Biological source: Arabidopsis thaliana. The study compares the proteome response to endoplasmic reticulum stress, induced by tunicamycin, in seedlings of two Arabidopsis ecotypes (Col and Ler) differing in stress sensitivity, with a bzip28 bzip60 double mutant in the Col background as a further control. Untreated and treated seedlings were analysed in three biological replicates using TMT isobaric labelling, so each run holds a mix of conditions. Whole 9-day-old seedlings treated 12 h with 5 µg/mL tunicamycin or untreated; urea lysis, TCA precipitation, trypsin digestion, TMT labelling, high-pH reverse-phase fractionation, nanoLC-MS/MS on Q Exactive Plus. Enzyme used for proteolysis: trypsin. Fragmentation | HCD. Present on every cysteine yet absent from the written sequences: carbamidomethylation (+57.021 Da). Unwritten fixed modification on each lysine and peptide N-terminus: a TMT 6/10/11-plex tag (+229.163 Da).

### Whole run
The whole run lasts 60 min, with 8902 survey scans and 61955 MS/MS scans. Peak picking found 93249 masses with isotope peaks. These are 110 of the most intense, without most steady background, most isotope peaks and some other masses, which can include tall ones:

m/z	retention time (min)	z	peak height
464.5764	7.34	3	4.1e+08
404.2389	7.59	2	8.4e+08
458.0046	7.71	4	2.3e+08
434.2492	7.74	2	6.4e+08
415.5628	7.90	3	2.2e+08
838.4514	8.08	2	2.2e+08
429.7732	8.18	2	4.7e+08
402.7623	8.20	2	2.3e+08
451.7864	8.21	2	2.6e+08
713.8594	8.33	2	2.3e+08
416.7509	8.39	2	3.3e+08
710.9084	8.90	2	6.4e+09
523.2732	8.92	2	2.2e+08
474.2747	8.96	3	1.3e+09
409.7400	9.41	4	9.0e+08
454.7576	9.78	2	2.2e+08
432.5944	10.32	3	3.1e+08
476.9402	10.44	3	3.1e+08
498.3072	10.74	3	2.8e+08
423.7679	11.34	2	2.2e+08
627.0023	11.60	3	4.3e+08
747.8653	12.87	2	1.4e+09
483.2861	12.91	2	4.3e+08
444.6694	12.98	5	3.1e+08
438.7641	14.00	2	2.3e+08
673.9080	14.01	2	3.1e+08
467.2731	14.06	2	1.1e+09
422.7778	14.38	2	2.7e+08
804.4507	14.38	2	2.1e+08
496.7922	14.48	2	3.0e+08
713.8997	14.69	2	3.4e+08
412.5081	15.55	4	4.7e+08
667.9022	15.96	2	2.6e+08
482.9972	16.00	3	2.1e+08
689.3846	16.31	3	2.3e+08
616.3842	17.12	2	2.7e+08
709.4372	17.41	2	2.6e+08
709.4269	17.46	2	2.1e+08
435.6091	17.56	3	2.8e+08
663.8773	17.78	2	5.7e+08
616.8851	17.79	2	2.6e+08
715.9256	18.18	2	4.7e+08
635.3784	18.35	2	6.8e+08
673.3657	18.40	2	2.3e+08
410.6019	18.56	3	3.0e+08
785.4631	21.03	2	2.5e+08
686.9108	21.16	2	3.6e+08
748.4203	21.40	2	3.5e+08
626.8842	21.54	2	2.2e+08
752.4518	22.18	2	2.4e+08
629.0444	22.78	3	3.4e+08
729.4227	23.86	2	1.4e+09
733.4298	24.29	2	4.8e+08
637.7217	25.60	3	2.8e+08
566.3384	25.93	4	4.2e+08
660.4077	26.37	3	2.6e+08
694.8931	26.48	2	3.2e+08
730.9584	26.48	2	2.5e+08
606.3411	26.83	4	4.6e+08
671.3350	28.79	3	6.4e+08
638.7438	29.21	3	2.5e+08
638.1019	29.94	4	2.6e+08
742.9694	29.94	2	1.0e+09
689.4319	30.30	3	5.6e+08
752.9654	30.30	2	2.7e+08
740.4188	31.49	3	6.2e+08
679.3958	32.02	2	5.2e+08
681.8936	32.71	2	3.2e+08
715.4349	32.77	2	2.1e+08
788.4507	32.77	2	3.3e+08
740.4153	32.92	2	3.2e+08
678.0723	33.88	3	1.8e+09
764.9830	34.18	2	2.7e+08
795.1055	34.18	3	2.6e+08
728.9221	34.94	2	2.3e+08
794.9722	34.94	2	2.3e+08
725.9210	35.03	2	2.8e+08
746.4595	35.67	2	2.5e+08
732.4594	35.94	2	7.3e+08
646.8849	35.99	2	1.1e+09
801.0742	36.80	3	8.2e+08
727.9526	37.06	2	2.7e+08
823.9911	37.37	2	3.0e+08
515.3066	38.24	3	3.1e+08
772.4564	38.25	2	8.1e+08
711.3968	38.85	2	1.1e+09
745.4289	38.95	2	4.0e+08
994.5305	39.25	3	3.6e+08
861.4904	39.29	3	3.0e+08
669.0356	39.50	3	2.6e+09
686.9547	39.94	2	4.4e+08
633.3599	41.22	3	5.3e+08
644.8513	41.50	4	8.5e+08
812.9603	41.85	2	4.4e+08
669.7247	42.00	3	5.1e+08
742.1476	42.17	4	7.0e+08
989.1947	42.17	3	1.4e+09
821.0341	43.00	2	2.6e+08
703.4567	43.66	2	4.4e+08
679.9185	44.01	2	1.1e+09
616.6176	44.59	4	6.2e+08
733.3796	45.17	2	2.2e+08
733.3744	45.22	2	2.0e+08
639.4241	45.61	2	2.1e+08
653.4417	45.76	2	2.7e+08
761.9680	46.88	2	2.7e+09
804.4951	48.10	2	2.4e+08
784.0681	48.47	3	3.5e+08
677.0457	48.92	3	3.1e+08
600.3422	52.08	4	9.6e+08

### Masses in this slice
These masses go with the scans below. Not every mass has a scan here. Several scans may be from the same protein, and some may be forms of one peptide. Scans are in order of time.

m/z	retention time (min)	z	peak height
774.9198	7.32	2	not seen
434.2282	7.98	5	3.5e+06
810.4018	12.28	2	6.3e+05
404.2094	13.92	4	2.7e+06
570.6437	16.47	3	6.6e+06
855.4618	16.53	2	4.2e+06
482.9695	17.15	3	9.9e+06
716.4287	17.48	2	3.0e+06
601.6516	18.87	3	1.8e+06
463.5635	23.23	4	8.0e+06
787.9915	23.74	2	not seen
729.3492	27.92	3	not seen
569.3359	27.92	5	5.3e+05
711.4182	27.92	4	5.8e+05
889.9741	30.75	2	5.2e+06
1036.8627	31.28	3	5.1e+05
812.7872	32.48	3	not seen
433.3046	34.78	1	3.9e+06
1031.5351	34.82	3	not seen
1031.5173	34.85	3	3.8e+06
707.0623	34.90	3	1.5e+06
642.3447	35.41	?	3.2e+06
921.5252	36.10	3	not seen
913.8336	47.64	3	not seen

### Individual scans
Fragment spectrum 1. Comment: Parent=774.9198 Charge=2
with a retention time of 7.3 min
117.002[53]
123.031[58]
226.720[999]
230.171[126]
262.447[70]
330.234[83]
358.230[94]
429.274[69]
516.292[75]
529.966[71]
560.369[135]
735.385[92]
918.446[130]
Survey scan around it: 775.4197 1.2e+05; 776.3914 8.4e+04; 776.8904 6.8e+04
Matches:
1. QASGSEEAPSK | 90%
Source protein: Peptidyl-prolyl cis-trans isomerase (At1g26550, A0A178WE75)
Peak assignments:
| m/z | ion |
|---|---|
| 560.369 | y3 |
| 358.230 | b1 |
| 429.274 | b2 |
| 516.292 | b3 |
| 918.446 | b7 |
| 330.234 | a1 |
| 230.171 | cleaved tag |

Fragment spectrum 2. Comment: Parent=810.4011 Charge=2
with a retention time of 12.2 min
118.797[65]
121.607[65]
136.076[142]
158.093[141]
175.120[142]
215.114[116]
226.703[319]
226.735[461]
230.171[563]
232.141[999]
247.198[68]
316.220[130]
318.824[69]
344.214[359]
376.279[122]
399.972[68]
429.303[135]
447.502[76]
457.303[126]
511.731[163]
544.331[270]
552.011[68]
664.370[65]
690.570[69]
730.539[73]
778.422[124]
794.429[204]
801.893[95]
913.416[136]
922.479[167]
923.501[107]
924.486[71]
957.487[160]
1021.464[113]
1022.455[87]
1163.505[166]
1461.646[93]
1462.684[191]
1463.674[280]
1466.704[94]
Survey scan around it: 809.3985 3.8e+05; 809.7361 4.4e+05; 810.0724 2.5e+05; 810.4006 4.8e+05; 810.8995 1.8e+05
Matches:
1. NLSYSYSTGADGR | 99%
Source protein: ABC transporter B family member 19 (ABCB19, Q9LJX0)
Peak assignments:
| m/z | ion |
|---|---|
| 175.120 | y1 |
| 232.141 | y2 |
| 913.416 | y9 |
| 1163.505 | y11 |
| 344.214 | b1 |
| 457.303 | b2 |
| 544.331 | b3 |
| 794.429 | b5 |
| 957.487 | b6 |
| 158.093 | y1-NH3 |
| 215.114 | y2-NH3 |
| 316.220 | a1 |
| 429.303 | a2 |
| 801.893 | prec-NH3²⁺ |
| 136.076 | Y immonium |
| 230.171 | cleaved tag |

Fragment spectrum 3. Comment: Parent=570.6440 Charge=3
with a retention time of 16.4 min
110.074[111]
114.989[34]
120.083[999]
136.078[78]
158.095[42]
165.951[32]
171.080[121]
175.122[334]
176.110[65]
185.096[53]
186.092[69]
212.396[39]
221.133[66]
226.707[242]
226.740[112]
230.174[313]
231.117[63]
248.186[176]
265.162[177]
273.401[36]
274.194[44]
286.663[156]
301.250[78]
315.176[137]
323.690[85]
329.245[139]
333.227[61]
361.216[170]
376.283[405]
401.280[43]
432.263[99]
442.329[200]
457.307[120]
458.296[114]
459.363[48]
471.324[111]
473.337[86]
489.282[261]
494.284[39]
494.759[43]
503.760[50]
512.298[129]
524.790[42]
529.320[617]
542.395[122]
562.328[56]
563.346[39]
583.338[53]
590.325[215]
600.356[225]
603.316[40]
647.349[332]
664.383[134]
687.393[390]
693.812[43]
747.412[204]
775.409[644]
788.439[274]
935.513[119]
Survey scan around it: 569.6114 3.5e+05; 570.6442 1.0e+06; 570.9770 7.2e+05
Matches:
1. MQTGQFTSAPSAVR | 99%
Source protein: S-adenosylmethionine carrier 1, chloroplastic/mitochondrial (SAMC1, Q94AG6)
Peak assignments:
| m/z | ion |
|---|---|
| 175.122 | y1 |
| 274.194 | y2 |
| 432.263 | y4 |
| 529.320 | y5 |
| 265.162 | y5²⁺ |
| 600.356 | y6 |
| 687.393 | y7 |
| 788.439 | y8 |
| 935.513 | y9 |
| 361.216 | b1 |
| 489.282 | b2 |
| 590.325 | b3 |
| 647.349 | b4 |
| 775.409 | b5 |
| 158.095 | y1-NH3 |
| 512.298 | y5-NH3 |
| 562.328 | a3 |
| 747.412 | a5 |
| 185.096 | int. PS |
| 186.092 | int. GQ |
| 120.083 | F immonium |
| 230.174 | cleaved tag |

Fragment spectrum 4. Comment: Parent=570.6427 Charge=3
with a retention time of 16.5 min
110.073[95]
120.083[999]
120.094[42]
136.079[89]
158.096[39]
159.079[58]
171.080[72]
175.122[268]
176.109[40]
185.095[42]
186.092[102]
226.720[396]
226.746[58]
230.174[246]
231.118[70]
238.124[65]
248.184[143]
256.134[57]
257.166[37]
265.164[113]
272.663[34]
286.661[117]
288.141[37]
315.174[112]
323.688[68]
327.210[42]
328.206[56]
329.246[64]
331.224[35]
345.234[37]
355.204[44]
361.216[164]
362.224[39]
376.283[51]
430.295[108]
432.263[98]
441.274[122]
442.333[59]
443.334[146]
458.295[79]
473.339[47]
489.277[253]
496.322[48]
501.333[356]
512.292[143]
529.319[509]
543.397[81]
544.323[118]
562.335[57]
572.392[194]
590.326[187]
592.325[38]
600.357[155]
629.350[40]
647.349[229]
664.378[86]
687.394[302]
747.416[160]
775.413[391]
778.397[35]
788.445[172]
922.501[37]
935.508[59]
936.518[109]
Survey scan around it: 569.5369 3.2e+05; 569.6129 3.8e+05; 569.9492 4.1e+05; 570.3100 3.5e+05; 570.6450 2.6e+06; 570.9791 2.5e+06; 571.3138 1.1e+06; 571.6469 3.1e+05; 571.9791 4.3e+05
Same precursor as scan 3 and at about the same time. Recurring here: that scan's y1, y4, y5, y5²⁺, y6, y7, y8 and y9.
Matches:
1. MQTGQFTSAPSAVR | 99%
Source protein: S-adenosylmethionine carrier 1, chloroplastic/mitochondrial (SAMC1, Q94AG6)
Peak assignments:
| m/z | ion |
|---|---|
| 175.122 | y1 |
| 345.234 | y3 |
| 432.263 | y4 |
| 529.319 | y5 |
| 265.164 | y5²⁺ |
| 600.357 | y6 |
| 687.394 | y7 |
| 788.445 | y8 |
| 935.508 | y9 |
| 361.216 | b1 |
| 489.277 | b2 |
| 590.326 | b3 |
| 647.349 | b4 |
| 775.413 | b5 |
| 158.096 | y1-NH3 |
| 257.166 | y2-NH3 |
| 328.206 | y3-NH3 |
| 512.292 | y5-NH3 |
| 629.350 | b4-H2O |
| 562.335 | a3 |
| 747.416 | a5 |
| 159.079 | int. TG |
| 185.095 | int. PS |
| 186.092 | int. GQ |
| 238.124 | int. SAP-H2O |
| 256.134 | int. SAP |
| 355.204 | int. PSAV |
| 120.083 | F immonium |
| 230.174 | cleaved tag |
| 362.224 | b1 isotope |

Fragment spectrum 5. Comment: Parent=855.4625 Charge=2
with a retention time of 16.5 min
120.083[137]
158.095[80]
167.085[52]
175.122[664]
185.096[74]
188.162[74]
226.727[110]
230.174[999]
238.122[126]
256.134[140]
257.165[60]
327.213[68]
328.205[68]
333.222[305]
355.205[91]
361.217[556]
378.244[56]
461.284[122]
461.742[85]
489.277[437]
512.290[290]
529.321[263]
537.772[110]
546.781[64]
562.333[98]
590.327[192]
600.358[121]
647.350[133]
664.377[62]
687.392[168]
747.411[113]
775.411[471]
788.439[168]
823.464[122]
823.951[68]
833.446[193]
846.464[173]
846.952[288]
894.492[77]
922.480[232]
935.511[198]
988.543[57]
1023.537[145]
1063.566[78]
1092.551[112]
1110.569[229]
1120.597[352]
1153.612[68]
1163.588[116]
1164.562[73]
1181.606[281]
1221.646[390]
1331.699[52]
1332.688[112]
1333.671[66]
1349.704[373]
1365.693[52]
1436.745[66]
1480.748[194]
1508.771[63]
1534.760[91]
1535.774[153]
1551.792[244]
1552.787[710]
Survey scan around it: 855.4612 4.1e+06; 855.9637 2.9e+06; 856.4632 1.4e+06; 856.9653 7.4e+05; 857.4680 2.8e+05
Same neutral mass as scan 3, in a different charge state and at about the same time. The peaks in common include that scan's b4, b5, y1, y5, y6, y7, y8 and y9.
Matches:
1. MQTGQFTSAPSAVR | 99%
Source protein: S-adenosylmethionine carrier 1, chloroplastic/mitochondrial (SAMC1, Q94AG6)
Peak assignments:
| m/z | ion |
|---|---|
| 175.122 | y1 |
| 529.321 | y5 |
| 600.358 | y6 |
| 687.392 | y7 |
| 788.439 | y8 |
| 935.511 | y9 |
| 1063.566 | y10 |
| 1120.597 | y11 |
| 1221.646 | y12 |
| 1349.704 | y13 |
| 361.217 | b1 |
| 489.277 | b2 |
| 590.327 | b3 |
| 647.350 | b4 |
| 775.411 | b5 |
| 922.480 | b6 |
| 1023.537 | b7 |
| 1110.569 | b8 |
| 1181.606 | b9 |
| 1365.693 | b11 |
| 1436.745 | b12 |
| 158.095 | y1-NH3 |
| 257.165 | y2-NH3 |
| 328.205 | y3-NH3 |
| 512.290 | y5-NH3 |
| 1331.699 | y13-H2O |
| 1332.688 | y13-NH3 |
| 1092.551 | b8-H2O |
| 1163.588 | b9-H2O |
| 333.222 | a1 |
| 461.284 | a2 |
| 562.333 | a3 |
| 747.411 | a5 |
| 894.492 | a6 |
| 1153.612 | a9 |
| 846.464 | prec-H2O²⁺ |
| 846.952 | prec-NH3²⁺ |
| 167.085 | int. PS-H2O |
| 185.096 | int. PS |
| 238.122 | int. SAP-H2O |
| 256.134 | int. SAP |
| 355.205 | int. PSAV |
| 120.083 | F immonium |
| 230.174 | cleaved tag |
| 1333.671 | y13-NH3 isotope |

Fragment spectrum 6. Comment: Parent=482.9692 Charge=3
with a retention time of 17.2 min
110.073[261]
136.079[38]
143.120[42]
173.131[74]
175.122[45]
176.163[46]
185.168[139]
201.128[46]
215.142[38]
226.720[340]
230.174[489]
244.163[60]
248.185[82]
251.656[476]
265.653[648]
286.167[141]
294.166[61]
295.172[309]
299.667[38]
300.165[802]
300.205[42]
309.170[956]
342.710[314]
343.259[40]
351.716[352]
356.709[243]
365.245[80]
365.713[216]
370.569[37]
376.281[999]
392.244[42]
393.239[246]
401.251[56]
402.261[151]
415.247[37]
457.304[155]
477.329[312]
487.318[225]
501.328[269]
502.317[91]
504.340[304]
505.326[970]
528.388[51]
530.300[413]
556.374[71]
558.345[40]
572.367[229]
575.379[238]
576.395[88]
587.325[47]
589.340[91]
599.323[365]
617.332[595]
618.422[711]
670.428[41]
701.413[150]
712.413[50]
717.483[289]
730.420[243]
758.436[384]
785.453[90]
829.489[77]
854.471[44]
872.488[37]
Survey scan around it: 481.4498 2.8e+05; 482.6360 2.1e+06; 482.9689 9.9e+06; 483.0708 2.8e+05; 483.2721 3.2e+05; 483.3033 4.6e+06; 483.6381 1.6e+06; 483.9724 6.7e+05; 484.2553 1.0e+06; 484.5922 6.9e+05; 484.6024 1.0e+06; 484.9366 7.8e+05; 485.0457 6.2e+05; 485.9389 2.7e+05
Matches:
1. YHSLVIEK | 99%
Source protein: Anthranilate synthase beta subunit 1, chloroplastic (ASB1, Q42565) (or a close relative)
Peak assignments:
| m/z | ion |
|---|---|
| 376.281 | y1 |
| 505.326 | y2 |
| 717.483 | y4 |
| 393.239 | b1 |
| 530.300 | b2 |
| 265.653 | b2²⁺ |
| 617.332 | b3 |
| 309.170 | b3²⁺ |
| 730.420 | b4 |
| 365.713 | b4²⁺ |
| 829.489 | b5 |
| 415.247 | b5²⁺ |
| 487.318 | y2-H2O |
| 244.163 | y2-H2O²⁺ |
| 599.323 | b3-H2O |
| 300.165 | b3-H2O²⁺ |
| 712.413 | b4-H2O |
| 356.709 | b4-H2O²⁺ |
| 365.245 | a1 |
| 589.340 | a3 |
| 173.131 | int. SL-CO |
| 201.128 | int. SL |
| 110.073 | H immonium |
| 136.079 | Y immonium |
| 230.174 | cleaved tag |

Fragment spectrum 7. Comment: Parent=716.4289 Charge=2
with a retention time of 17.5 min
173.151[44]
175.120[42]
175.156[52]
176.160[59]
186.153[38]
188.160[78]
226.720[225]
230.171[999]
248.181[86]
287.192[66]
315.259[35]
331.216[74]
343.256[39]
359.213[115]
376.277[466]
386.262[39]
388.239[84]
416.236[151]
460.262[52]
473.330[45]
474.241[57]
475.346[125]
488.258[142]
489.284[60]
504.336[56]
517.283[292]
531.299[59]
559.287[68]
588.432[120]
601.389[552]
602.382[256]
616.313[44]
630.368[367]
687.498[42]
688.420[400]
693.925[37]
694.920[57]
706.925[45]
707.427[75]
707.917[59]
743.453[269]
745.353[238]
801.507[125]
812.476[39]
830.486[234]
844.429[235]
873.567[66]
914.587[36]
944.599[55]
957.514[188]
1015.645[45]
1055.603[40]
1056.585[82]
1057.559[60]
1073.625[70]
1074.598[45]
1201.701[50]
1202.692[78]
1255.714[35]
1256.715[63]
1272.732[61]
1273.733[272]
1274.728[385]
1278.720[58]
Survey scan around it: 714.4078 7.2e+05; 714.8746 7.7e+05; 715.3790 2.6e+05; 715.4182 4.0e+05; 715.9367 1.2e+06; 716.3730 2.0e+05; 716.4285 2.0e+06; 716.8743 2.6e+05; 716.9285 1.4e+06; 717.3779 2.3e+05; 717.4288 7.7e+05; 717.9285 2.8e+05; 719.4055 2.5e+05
Matches:
1. EEAGEVIVK | 90%
Source protein: UDP-glycosyltransferase 74B1 (UGT74B1, O48676)
Peak assignments:
| m/z | ion |
|---|---|
| 376.277 | y1 |
| 475.346 | y2 |
| 588.432 | y3 |
| 687.498 | y4 |
| 873.567 | y6 |
| 944.599 | y7 |
| 359.213 | b1 |
| 488.258 | b2 |
| 559.287 | b3 |
| 616.313 | b4 |
| 745.353 | b5 |
| 844.429 | b6 |
| 957.514 | b7 |
| 1056.585 | b8 |
| 331.216 | a1 |
| 460.262 | a2 |
| 531.299 | a3 |
| 707.427 | prec-H2O²⁺ |
| 707.917 | prec-NH3²⁺ |
| 230.171 | cleaved tag |
Looks chimeric with: GETIISPGAK, charge 2, m/z 715.94; its peaks: b2 416.236, y3 504.336, b3 517.283, y4 601.389, b4 630.368, y5 688.420, b5 743.453, y6 801.507, b6 830.486, y7 914.587, y8 1015.645, b9 1055.603

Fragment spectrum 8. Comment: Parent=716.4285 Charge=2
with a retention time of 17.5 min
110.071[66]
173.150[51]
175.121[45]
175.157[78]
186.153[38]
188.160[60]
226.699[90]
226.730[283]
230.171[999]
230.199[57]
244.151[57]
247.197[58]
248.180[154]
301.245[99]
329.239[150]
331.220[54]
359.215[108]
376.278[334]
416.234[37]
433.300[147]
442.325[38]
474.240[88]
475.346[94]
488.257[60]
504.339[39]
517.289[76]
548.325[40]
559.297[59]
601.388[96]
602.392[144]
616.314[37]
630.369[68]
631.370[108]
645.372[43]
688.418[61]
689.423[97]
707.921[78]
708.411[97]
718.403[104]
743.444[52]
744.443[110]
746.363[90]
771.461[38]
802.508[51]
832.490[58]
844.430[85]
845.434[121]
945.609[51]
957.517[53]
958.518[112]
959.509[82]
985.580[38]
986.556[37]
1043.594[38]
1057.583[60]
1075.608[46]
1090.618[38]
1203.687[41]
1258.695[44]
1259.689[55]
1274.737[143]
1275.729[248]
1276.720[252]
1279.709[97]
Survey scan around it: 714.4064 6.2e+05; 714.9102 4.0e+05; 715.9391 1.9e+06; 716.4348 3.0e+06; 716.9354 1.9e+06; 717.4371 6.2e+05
The same precursor as scan 7 and at about the same time. Shared peaks include scan 7's b1, b2, b3, b4, b6, b7, y1 and y2.
Matches:
1. EEAGEVIVK | 90%
Source protein: UDP-glycosyltransferase 74B1 (UGT74B1, O48676)
Peak assignments:
| m/z | ion |
|---|---|
| 376.278 | y1 |
| 475.346 | y2 |
| 359.215 | b1 |
| 488.257 | b2 |
| 559.297 | b3 |
| 616.314 | b4 |
| 844.430 | b6 |
| 957.517 | b7 |
| 331.220 | a1 |
| 707.921 | prec-NH3²⁺ |
| 230.171 | cleaved tag |
| 708.411 | prec-NH3²⁺ isotope |
Looks chimeric with: GETIISPGAK, charge 2, m/z 715.94; its peaks: b2 416.234, y3 504.339, b3 517.289, y4 601.388, b4 630.369, y5 688.418, b5 743.444

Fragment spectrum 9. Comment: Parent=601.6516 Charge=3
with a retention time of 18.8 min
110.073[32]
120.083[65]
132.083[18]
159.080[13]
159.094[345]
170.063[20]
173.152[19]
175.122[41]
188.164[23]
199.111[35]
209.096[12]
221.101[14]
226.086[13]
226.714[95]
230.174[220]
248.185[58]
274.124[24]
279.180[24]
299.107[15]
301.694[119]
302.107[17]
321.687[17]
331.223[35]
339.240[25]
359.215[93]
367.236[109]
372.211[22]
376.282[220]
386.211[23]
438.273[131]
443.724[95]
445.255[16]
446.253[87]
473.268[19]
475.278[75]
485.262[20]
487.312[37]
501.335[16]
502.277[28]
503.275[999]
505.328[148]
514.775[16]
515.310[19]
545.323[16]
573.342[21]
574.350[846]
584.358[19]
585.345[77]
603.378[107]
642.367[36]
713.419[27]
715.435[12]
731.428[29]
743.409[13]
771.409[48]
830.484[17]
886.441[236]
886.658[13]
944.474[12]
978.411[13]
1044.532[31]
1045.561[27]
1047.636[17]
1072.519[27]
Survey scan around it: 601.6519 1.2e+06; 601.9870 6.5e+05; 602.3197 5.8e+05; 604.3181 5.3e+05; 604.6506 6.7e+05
Matches:
1. HAFGEDWEPEK | 99%
Source protein: hypothetical protein (AT9943_LOCUS2598, A0A7G2DWT3)
Peak assignments:
| m/z | ion |
|---|---|
| 376.282 | y1 |
| 505.328 | y2 |
| 301.694 | y3²⁺ |
| 731.428 | y4 |
| 367.236 | b1 |
| 438.273 | b2 |
| 585.345 | b3 |
| 642.367 | b4 |
| 321.687 | b4²⁺ |
| 771.409 | b5 |
| 386.211 | b5²⁺ |
| 886.441 | b6 |
| 443.724 | b6²⁺ |
| 1072.519 | b7 |
| 487.312 | y2-H2O |
| 713.419 | y4-H2O |
| 339.240 | a1 |
| 743.409 | a5 |
| 1044.532 | a7 |
| 302.107 | int. GED |
| 110.073 | H immonium |
| 120.083 | F immonium |
| 159.094 | W immonium |
| 230.174 | cleaved tag |

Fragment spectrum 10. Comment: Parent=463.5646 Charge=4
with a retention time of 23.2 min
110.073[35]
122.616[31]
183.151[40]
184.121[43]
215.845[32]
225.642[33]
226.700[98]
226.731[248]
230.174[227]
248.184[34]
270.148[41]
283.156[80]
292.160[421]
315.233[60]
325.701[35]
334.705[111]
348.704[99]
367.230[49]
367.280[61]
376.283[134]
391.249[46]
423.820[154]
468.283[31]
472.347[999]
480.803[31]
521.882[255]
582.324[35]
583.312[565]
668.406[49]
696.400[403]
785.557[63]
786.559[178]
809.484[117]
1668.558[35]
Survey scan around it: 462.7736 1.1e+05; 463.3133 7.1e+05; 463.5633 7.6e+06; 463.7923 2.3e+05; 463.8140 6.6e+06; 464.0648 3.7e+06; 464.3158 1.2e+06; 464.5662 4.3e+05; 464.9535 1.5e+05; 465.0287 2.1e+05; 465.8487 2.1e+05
Matches:
1. HTDLIVPLKK | 99%
Source protein: Isopentenyl-diphosphate delta-isomerase (MDF20.5, Q9FM77)
Peak assignments:
| m/z | ion |
|---|---|
| 376.283 | y1 |
| 367.280 | y2²⁺ |
| 423.820 | y3²⁺ |
| 472.347 | y4²⁺ |
| 315.233 | y4³⁺ |
| 521.882 | y5²⁺ |
| 184.121 | b1²⁺ |
| 468.283 | b2 |
| 583.312 | b3 |
| 292.160 | b3²⁺ |
| 696.400 | b4 |
| 348.704 | b4²⁺ |
| 809.484 | b5 |
| 225.642 | b2-H2O²⁺ |
| 283.156 | b3-H2O²⁺ |
| 668.406 | a4 |
| 110.073 | H immonium |
| 230.174 | cleaved tag |

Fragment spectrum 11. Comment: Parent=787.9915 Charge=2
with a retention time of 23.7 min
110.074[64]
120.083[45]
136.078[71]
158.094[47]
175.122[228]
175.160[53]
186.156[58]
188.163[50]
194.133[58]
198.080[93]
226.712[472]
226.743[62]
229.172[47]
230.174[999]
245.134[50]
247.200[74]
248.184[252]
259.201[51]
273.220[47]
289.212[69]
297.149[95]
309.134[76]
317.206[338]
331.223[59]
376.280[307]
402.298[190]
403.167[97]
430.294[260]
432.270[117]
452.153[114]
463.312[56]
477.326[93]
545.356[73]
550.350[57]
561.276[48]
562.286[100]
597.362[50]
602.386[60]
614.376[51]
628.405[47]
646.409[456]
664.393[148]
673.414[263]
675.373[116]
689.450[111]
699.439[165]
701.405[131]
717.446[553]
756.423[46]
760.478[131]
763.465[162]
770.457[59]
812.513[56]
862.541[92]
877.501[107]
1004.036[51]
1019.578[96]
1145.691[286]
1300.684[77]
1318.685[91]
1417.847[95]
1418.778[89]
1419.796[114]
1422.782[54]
Matches:
1. SIPSVVVNSSK | 99%
Source protein: Anthranilate synthase beta subunit 1, chloroplastic (ASB1, Q42565)
Peak assignments:
| m/z | ion |
|---|---|
| 376.280 | y1 |
| 463.312 | y2 |
| 550.350 | y3 |
| 664.393 | y4 |
| 763.465 | y5 |
| 862.541 | y6 |
| 1145.691 | y9 |
| 317.206 | b1 |
| 430.294 | b2 |
| 614.376 | b4 |
| 812.513 | b6 |
| 289.212 | a1 |
| 402.298 | a2 |
| 230.174 | cleaved tag |

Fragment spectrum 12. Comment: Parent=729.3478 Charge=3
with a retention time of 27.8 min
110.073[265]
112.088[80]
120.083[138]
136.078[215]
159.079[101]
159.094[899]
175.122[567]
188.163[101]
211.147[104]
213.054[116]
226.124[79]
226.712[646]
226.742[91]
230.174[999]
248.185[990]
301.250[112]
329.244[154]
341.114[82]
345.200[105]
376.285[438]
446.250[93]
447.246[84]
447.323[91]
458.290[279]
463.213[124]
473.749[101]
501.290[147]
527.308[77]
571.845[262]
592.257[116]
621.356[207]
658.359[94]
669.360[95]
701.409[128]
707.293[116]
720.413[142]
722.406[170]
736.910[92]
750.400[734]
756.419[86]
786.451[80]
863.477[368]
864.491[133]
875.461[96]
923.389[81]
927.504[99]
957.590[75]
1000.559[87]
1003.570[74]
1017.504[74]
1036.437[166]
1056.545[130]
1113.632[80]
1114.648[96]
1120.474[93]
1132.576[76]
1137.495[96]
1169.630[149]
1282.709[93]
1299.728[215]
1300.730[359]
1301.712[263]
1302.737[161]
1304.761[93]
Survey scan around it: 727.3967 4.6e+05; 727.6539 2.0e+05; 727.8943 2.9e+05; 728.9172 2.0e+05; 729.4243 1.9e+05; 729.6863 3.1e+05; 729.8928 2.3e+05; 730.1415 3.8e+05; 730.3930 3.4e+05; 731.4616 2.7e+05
Matches:
1. VEYELWTNTNDECGAR | 99%
Source protein: hypothetical protein (AT9943_LOCUS2598, A0A7G2DWT3)
Peak assignments:
| m/z | ion |
|---|---|
| 175.122 | y1 |
| 463.213 | y4 |
| 592.257 | y5 |
| 707.293 | y6 |
| 1036.437 | y9 |
| 1137.495 | y10 |
| 329.244 | b1 |
| 458.290 | b2 |
| 621.356 | b3 |
| 750.400 | b4 |
| 863.477 | b5 |
| 1120.474 | y10-NH3 |
| 301.250 | a1 |
| 722.406 | a4 |
| 112.088 | R-NH3 immonium |
| 136.078 | Y immonium |
| 159.094 | W immonium |
| 230.174 | cleaved tag |
| 864.491 | b5 isotope |

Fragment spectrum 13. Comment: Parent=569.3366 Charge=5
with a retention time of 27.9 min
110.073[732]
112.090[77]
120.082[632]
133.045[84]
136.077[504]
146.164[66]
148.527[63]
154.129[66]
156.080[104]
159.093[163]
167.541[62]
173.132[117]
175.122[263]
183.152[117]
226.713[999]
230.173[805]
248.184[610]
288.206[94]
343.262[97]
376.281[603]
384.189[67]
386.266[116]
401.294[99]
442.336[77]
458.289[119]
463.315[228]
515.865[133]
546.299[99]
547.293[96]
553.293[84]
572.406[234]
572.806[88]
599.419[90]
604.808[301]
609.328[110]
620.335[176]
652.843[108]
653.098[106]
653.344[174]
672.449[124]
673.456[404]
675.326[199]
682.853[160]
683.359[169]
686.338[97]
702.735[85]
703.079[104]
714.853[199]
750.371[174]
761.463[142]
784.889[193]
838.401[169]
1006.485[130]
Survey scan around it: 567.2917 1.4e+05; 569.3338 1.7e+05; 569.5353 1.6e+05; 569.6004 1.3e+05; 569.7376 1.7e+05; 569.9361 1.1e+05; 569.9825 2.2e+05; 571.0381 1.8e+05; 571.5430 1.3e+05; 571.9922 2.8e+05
Matches:
1. M[+15.9949]EDDKDYGASLLKPISK | 99%
Source protein: UDP-glycosyltransferase 74B1 (UGT74B1, O48676)
Peak assignments:
| m/z | ion |
|---|---|
| 376.281 | y1 |
| 463.315 | y2 |
| 673.456 | y4 |
| 515.865 | y5²⁺ |
| 572.406 | y6²⁺ |
| 547.293 | b5²⁺ |
| 604.808 | b6²⁺ |
| 686.338 | b7²⁺ |
| 714.853 | b8²⁺ |
| 750.371 | b9²⁺ |
| 784.889 | b10-H2O²⁺ |
| 136.077 | Y immonium |
| 230.173 | cleaved tag |

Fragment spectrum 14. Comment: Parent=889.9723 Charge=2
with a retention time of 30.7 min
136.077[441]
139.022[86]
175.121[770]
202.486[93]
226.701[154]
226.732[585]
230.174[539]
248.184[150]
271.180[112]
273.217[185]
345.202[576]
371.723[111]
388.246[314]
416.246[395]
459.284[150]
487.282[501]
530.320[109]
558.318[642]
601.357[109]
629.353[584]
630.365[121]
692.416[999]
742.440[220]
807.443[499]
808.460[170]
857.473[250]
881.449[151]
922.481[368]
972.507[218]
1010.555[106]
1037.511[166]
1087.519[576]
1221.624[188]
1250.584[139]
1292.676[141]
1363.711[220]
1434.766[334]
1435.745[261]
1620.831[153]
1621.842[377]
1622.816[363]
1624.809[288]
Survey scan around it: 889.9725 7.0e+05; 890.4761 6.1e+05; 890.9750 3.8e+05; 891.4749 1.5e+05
Matches:
1. DAAAAIDDDYLGAIR | 99%
Source protein: Isopentenyl-diphosphate delta-isomerase (MDF20.5, Q9FM77)
Peak assignments:
| m/z | ion |
|---|---|
| 175.121 | y1 |
| 692.416 | y6 |
| 807.443 | y7 |
| 922.481 | y8 |
| 1037.511 | y9 |
| 1221.624 | y11 |
| 1292.676 | y12 |
| 1434.766 | y14 |
| 345.202 | b1 |
| 416.246 | b2 |
| 487.282 | b3 |
| 558.318 | b4 |
| 629.353 | b5 |
| 742.440 | b6 |
| 857.473 | b7 |
| 972.507 | b8 |
| 1087.519 | b9 |
| 1250.584 | b10 |
| 1363.711 | b11 |
| 271.180 | y2-NH3 |
| 388.246 | a2 |
| 459.284 | a3 |
| 530.320 | a4 |
| 601.357 | a5 |
| 881.449 | prec-NH3²⁺ |
| 136.077 | Y immonium |
| 230.174 | cleaved tag |
| 630.365 | b5 isotope |
| 808.460 | y7 isotope |

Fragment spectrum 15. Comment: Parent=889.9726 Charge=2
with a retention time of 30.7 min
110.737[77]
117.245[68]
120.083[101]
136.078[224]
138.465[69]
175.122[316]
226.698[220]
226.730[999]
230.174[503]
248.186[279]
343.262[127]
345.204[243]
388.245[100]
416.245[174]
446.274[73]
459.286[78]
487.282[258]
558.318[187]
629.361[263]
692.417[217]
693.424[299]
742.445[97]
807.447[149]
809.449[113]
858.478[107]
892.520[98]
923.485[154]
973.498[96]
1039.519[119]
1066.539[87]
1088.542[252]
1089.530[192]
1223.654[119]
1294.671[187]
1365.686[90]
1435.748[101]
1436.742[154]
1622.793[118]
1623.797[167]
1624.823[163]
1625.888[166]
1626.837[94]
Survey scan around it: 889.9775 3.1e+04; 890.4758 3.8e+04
Same precursor as scan 14 and at about the same time. Recurring here: scan 14's b2, b3, b4, b5, b6, y1, y6 and y7.
Matches:
1. DAAAAIDDDYLGAIR | 99%
Source protein: Isopentenyl-diphosphate delta-isomerase (MDF20.5, Q9FM77)
Peak assignments:
| m/z | ion |
|---|---|
| 175.122 | y1 |
| 692.417 | y6 |
| 807.447 | y7 |
| 345.204 | b1 |
| 416.245 | b2 |
| 487.282 | b3 |
| 558.318 | b4 |
| 629.361 | b5 |
| 742.445 | b6 |
| 388.245 | a2 |
| 459.286 | a3 |
| 136.078 | Y immonium |
| 230.174 | cleaved tag |

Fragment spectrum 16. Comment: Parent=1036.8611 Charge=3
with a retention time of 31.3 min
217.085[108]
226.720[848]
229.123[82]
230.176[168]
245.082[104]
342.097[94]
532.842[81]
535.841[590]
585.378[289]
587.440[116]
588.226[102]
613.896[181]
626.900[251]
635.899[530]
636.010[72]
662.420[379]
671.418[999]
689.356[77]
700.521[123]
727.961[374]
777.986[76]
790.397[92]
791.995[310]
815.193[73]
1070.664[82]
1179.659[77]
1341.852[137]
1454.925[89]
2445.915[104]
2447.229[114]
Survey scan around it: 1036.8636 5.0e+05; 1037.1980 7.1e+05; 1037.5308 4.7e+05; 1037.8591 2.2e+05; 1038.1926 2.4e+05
Matches:
1. KLPTGDVTAIQM[+15.9949]NTNDDLDEDDLT | 90%
Source protein: Gamma-soluble NSF attachment protein (GSNAP, Q9SPE5)
Peak assignments:
| m/z | ion |
|---|---|
| 587.440 | b1 |
| 700.521 | b2 |
| 1070.664 | b6 |
| 535.841 | b6²⁺ |
| 585.378 | b7²⁺ |
| 635.899 | b8²⁺ |
| 1341.852 | b9 |
| 671.418 | b9²⁺ |
| 1454.925 | b10 |
| 727.961 | b10²⁺ |
| 791.995 | b11²⁺ |
| 626.900 | b8-H2O²⁺ |
| 662.420 | b9-H2O²⁺ |
| 217.085 | int. DE-CO |
| 229.123 | int. DL |
| 245.082 | int. DE |
| 230.176 | cleaved tag |

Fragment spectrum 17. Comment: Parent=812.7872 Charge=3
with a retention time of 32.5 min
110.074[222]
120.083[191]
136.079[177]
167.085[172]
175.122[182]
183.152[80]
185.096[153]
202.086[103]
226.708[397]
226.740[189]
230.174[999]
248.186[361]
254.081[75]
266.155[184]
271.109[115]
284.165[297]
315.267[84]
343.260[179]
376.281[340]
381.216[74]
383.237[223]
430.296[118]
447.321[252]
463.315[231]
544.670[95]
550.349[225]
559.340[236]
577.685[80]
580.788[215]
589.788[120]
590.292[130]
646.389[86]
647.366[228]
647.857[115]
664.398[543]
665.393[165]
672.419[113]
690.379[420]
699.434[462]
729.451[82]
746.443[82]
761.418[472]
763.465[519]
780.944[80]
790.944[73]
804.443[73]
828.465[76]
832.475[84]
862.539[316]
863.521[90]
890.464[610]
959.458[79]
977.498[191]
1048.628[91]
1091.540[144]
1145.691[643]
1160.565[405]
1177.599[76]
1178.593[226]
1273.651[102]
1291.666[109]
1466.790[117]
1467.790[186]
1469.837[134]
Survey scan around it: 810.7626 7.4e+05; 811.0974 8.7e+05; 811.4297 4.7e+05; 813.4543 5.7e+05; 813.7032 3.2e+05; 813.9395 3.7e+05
Against scan 11, this peptide measures about 861.37 Da heavier. Recurring here: that scan's b2, y1, y2, y3, y4, y5, y6 and y9.
Matches:
1. SIEMAESNSIPSVVVNSSK | 99%
Source protein: Anthranilate synthase beta subunit 1, chloroplastic (ASB1, Q42565)
Peak assignments:
| m/z | ion |
|---|---|
| 376.281 | y1 |
| 463.315 | y2 |
| 550.349 | y3 |
| 664.398 | y4 |
| 763.465 | y5 |
| 862.539 | y6 |
| 1048.628 | y8 |
| 1145.691 | y9 |
| 430.296 | b2 |
| 559.340 | b3 |
| 690.379 | b4 |
| 761.418 | b5 |
| 890.464 | b6 |
| 977.498 | b7 |
| 1091.540 | b8 |
| 1291.666 | b10 |
| 646.389 | y4-H2O |
| 647.366 | y4-NH3 |
| 746.443 | y5-NH3 |
| 1160.565 | b9-H2O |
| 1273.651 | b10-H2O |
| 167.085 | int. PS-H2O |
| 185.096 | int. PS |
| 202.086 | int. SN |
| 266.155 | int. PSV-H2O |
| 284.165 | int. PSV |
| 383.237 | int. PSVV |
| 230.174 | cleaved tag |
| 665.393 | y4 isotope |

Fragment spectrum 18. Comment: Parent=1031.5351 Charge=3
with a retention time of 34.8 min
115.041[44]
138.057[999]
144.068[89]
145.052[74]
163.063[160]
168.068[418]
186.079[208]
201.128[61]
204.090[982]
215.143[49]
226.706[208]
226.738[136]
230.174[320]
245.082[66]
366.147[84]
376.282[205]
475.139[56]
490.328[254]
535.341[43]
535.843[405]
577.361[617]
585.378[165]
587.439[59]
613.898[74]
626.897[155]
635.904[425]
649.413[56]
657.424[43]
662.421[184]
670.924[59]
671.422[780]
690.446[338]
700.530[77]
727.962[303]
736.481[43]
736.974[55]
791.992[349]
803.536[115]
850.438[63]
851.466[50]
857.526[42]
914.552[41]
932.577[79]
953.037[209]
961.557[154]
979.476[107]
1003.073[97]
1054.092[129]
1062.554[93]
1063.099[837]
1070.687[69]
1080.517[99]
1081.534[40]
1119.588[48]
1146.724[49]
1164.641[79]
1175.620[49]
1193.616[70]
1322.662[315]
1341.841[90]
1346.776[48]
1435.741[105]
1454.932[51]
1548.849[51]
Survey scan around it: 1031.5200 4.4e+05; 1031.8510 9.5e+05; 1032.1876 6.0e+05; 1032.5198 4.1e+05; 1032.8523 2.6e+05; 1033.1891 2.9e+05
Compared with scan 16, this peptide measures about 15.98 Da lighter. Shared peaks include scan 16's b6²⁺, b7²⁺, b8²⁺, b9, b9²⁺, b10, b10²⁺ and b11²⁺.
Matches:
1. KLPTGDVTAIQMNTNDDLDEDDLT | 90%
Source protein: Gamma-soluble NSF attachment protein (GSNAP, Q9SPE5)
Peak assignments:
| m/z | ion |
|---|---|
| 587.439 | b1 |
| 700.530 | b2 |
| 1070.687 | b6 |
| 535.843 | b6²⁺ |
| 585.378 | b7²⁺ |
| 635.904 | b8²⁺ |
| 1341.841 | b9 |
| 671.422 | b9²⁺ |
| 1454.932 | b10 |
| 727.962 | b10²⁺ |
| 791.992 | b11²⁺ |
| 857.526 | b12²⁺ |
| 914.552 | b13²⁺ |
| 215.143 | y2-H2O |
| 626.897 | b8-H2O²⁺ |
| 662.421 | b9-H2O²⁺ |
| 475.139 | int. DEDD |
| 230.174 | cleaved tag |

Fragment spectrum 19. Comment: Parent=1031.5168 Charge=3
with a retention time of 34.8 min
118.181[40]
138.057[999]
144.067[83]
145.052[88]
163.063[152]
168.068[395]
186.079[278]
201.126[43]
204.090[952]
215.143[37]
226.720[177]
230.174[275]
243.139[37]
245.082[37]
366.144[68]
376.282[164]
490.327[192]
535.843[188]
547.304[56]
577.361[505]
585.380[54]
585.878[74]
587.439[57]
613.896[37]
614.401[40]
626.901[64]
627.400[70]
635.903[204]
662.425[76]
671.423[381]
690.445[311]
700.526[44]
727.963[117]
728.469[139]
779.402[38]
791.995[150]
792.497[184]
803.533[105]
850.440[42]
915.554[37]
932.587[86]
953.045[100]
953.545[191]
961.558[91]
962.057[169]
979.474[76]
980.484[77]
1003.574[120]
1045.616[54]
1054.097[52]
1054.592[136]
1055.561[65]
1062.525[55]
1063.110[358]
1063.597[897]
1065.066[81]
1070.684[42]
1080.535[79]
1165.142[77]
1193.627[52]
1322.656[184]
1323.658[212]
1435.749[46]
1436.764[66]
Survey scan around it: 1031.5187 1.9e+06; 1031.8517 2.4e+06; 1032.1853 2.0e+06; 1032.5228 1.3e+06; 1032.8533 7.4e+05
Same precursor as scan 18 and at about the same time. Recurring here: that scan's b2, b6, b6²⁺, b7²⁺, b8²⁺, b9²⁺, b10²⁺ and b11²⁺.
Matches:
1. KLPTGDVTAIQMNTNDDLDEDDLT | 90%
Source protein: Gamma-soluble NSF attachment protein (GSNAP, Q9SPE5)
Peak assignments:
| m/z | ion |
|---|---|
| 587.439 | b1 |
| 700.526 | b2 |
| 1070.684 | b6 |
| 535.843 | b6²⁺ |
| 585.380 | b7²⁺ |
| 635.903 | b8²⁺ |
| 671.423 | b9²⁺ |
| 727.963 | b10²⁺ |
| 791.995 | b11²⁺ |
| 215.143 | y2-H2O |
| 626.901 | b8-H2O²⁺ |
| 662.425 | b9-H2O²⁺ |
| 230.174 | cleaved tag |
| 585.878 | b7²⁺ isotope |
| 627.400 | b8-H2O²⁺ isotope |
| 728.469 | b10²⁺ isotope |
| 792.497 | b11²⁺ isotope |

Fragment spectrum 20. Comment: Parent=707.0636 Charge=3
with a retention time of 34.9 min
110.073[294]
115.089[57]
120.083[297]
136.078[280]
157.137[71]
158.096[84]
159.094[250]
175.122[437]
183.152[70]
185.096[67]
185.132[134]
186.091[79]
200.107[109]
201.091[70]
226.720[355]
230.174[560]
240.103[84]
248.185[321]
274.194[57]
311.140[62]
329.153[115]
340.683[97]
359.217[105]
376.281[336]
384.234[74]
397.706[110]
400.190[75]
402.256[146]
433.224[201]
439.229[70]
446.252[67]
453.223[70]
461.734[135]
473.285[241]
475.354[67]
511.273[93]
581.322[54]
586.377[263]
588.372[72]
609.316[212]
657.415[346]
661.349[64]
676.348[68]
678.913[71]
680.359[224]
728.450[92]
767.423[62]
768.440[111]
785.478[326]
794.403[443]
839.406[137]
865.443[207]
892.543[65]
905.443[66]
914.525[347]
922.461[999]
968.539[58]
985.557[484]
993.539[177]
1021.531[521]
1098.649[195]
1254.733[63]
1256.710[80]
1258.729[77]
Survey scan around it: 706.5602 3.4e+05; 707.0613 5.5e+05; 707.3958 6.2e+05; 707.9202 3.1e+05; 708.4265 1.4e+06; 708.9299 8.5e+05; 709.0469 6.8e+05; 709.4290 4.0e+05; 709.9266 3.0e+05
Matches:
1. ESYANAGVIAEQAIAQVR | 99%
Source protein: ABC transporter B family member 19 (ABCB19, Q9LJX0)
Peak assignments:
| m/z | ion |
|---|---|
| 175.122 | y1 |
| 274.194 | y2 |
| 402.256 | y3 |
| 473.285 | y4 |
| 586.377 | y5 |
| 657.415 | y6 |
| 785.478 | y7 |
| 914.525 | y8 |
| 985.557 | y9 |
| 1098.649 | y10 |
| 1254.733 | y12 |
| 359.217 | b1 |
| 446.252 | b2 |
| 609.316 | b3 |
| 680.359 | b4 |
| 794.403 | b5 |
| 865.443 | b6 |
| 922.461 | b7 |
| 1021.531 | b8 |
| 158.096 | y1-NH3 |
| 768.440 | y7-NH3 |
| 968.539 | y9-NH3 |
| 905.443 | b7-NH3 |
| 581.322 | a3 |
| 993.539 | a8 |
| 157.137 | int. IA-CO |
| 185.132 | int. IA |
| 186.091 | int. AN |
| 200.107 | int. QA |
| 201.091 | int. AE |
| 311.140 | int. AEQ-H2O |
| 329.153 | int. AEQ |
| 384.234 | int. QAIA |
| 400.190 | int. AEQA |
| 136.078 | Y immonium |
| 230.174 | cleaved tag |

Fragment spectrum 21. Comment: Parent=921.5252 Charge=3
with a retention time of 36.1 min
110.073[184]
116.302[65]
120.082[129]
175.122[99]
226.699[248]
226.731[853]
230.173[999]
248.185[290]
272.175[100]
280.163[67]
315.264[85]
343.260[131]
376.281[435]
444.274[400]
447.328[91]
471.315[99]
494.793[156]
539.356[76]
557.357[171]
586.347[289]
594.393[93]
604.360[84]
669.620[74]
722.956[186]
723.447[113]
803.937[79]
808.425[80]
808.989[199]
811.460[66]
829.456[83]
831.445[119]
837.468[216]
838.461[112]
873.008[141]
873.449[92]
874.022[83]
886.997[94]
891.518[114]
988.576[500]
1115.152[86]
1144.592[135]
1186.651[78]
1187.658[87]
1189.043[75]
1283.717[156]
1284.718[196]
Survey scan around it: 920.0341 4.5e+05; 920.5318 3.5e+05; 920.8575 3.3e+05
Matches:
1. LQDGWLSN[+0.9840]GDKVPPAEFAK via the M+2 peak | 90%
Source protein: Peptidyl-prolyl cis-trans isomerase (At1g26550, A0A178WE75)
Peak assignments:
| m/z | ion |
|---|---|
| 376.281 | y1 |
| 447.328 | y2 |
| 594.393 | y3 |
| 723.447 | y4 |
| 891.518 | y6 |
| 988.576 | y7 |
| 494.793 | y7²⁺ |
| 722.956 | y9²⁺ |
| 808.989 | y11²⁺ |
| 343.260 | b1 |
| 471.315 | b2 |
| 586.347 | b3 |
| 829.456 | b5 |
| 1144.592 | b8 |
| 837.468 | b11²⁺ |
| 886.997 | b12²⁺ |
| 811.460 | b5-H2O |
| 315.264 | a1 |
| 120.082 | F immonium |
| 230.173 | cleaved tag |

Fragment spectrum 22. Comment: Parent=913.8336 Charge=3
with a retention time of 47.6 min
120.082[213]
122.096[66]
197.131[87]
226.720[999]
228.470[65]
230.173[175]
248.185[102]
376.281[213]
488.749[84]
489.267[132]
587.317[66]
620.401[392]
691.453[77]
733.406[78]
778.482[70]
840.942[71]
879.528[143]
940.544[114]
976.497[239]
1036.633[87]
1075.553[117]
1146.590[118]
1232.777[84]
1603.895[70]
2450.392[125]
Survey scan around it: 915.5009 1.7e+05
Matches:
1. MAGPFQDVAFNTPVGVTSAPFK | 90%
Source protein: Peptidyl-prolyl cis-trans isomerase (At1g26550, A0A178WE75)
Peak assignments:
| m/z | ion |
|---|---|
| 376.281 | y1 |
| 620.401 | y3 |
| 691.453 | y4 |
| 778.482 | y5 |
| 879.528 | y6 |
| 489.267 | b3 |
| 733.406 | b5 |
| 976.497 | b7 |
| 1075.553 | b8 |
| 1146.590 | b9 |
| 197.131 | int. PV |
| 120.082 | F immonium |
| 230.173 | cleaved tag |

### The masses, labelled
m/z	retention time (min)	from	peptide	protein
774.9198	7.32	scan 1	QASGSEEAPSK	Peptidyl-prolyl cis-trans isomerase (A0A178WE75)
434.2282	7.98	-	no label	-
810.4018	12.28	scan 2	NLSYSYSTGADGR	ABCB19
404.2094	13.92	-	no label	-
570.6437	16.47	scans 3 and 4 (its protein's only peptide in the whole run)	MQTGQFTSAPSAVR	SAMC1 (rests on one peptide)
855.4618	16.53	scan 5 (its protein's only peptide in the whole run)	MQTGQFTSAPSAVR	SAMC1 (rests on one peptide)
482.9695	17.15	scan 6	YHSLVIEK	ASB1 (or a close relative)
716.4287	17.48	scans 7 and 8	EEAGEVIVK	UGT74B1
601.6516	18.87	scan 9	HAFGEDWEPEK	hypothetical protein (A0A7G2DWT3)
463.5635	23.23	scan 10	HTDLIVPLKK	MDF20.5
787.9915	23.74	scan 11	SIPSVVVNSSK	ASB1
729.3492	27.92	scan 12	VEYELWTNTNDECGAR	hypothetical protein (A0A7G2DWT3)
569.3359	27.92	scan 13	M[+15.9949]EDDKDYGASLLKPISK	UGT74B1
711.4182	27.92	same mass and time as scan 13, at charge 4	M[+15.9949]EDDKDYGASLLKPISK	UGT74B1
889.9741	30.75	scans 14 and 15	DAAAAIDDDYLGAIR	MDF20.5
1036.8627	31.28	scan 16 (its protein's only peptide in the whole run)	KLPTGDVTAIQM[+15.9949]NTNDDLDEDDLT	GSNAP (rests on one peptide)
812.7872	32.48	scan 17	SIEMAESNSIPSVVVNSSK	ASB1
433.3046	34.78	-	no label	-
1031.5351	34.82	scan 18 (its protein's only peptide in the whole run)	KLPTGDVTAIQMNTNDDLDEDDLT	GSNAP (rests on one peptide)
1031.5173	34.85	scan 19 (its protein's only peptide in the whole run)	KLPTGDVTAIQMNTNDDLDEDDLT	GSNAP (rests on one peptide)
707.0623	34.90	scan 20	ESYANAGVIAEQAIAQVR	ABCB19
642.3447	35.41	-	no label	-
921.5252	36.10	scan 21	LQDGWLSN[+0.9840]GDKVPPAEFAK via the M+2 peak	Peptidyl-prolyl cis-trans isomerase (A0A178WE75)
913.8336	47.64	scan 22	MAGPFQDVAFNTPVGVTSAPFK	Peptidyl-prolyl cis-trans isomerase (A0A178WE75)

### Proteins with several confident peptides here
- Scans 1, 21 and 22: 3 peptides of Peptidyl-prolyl cis-trans isomerase (At1g26550, A0A178WE75). These scans cover residues 15-25, 63-81 and 106-127 of its 142 residues.
- Scans 2 and 20: 2 peptides of ABC transporter B family member 19 (ABCB19, Q9LJX0). These scans cover residues 218-235 and 641-653 of its 1252 residues.
- Scans 6, 11 and 17: 3 peptides of Anthranilate synthase beta subunit 1, chloroplastic (ASB1, Q42565). These scans cover residues 52-70 and 204-211 of its 276 residues. 1 of the peptides could also come from a close relative.
- Scans 7, 8 and 13: 2 peptides of UDP-glycosyltransferase 74B1 (UGT74B1, O48676). These scans cover residues 247-263 and 398-406 of its 460 residues.
- Scans 9 and 12: 2 peptides of hypothetical protein (AT9943_LOCUS2598, A0A7G2DWT3). These scans cover residues 185-200 and 704-714 of its 946 residues.
- Scans 10, 14 and 15: 2 peptides of Isopentenyl-diphosphate delta-isomerase (MDF20.5, Q9FM77). These scans cover residues 58-72 and 147-156 of its 329 residues.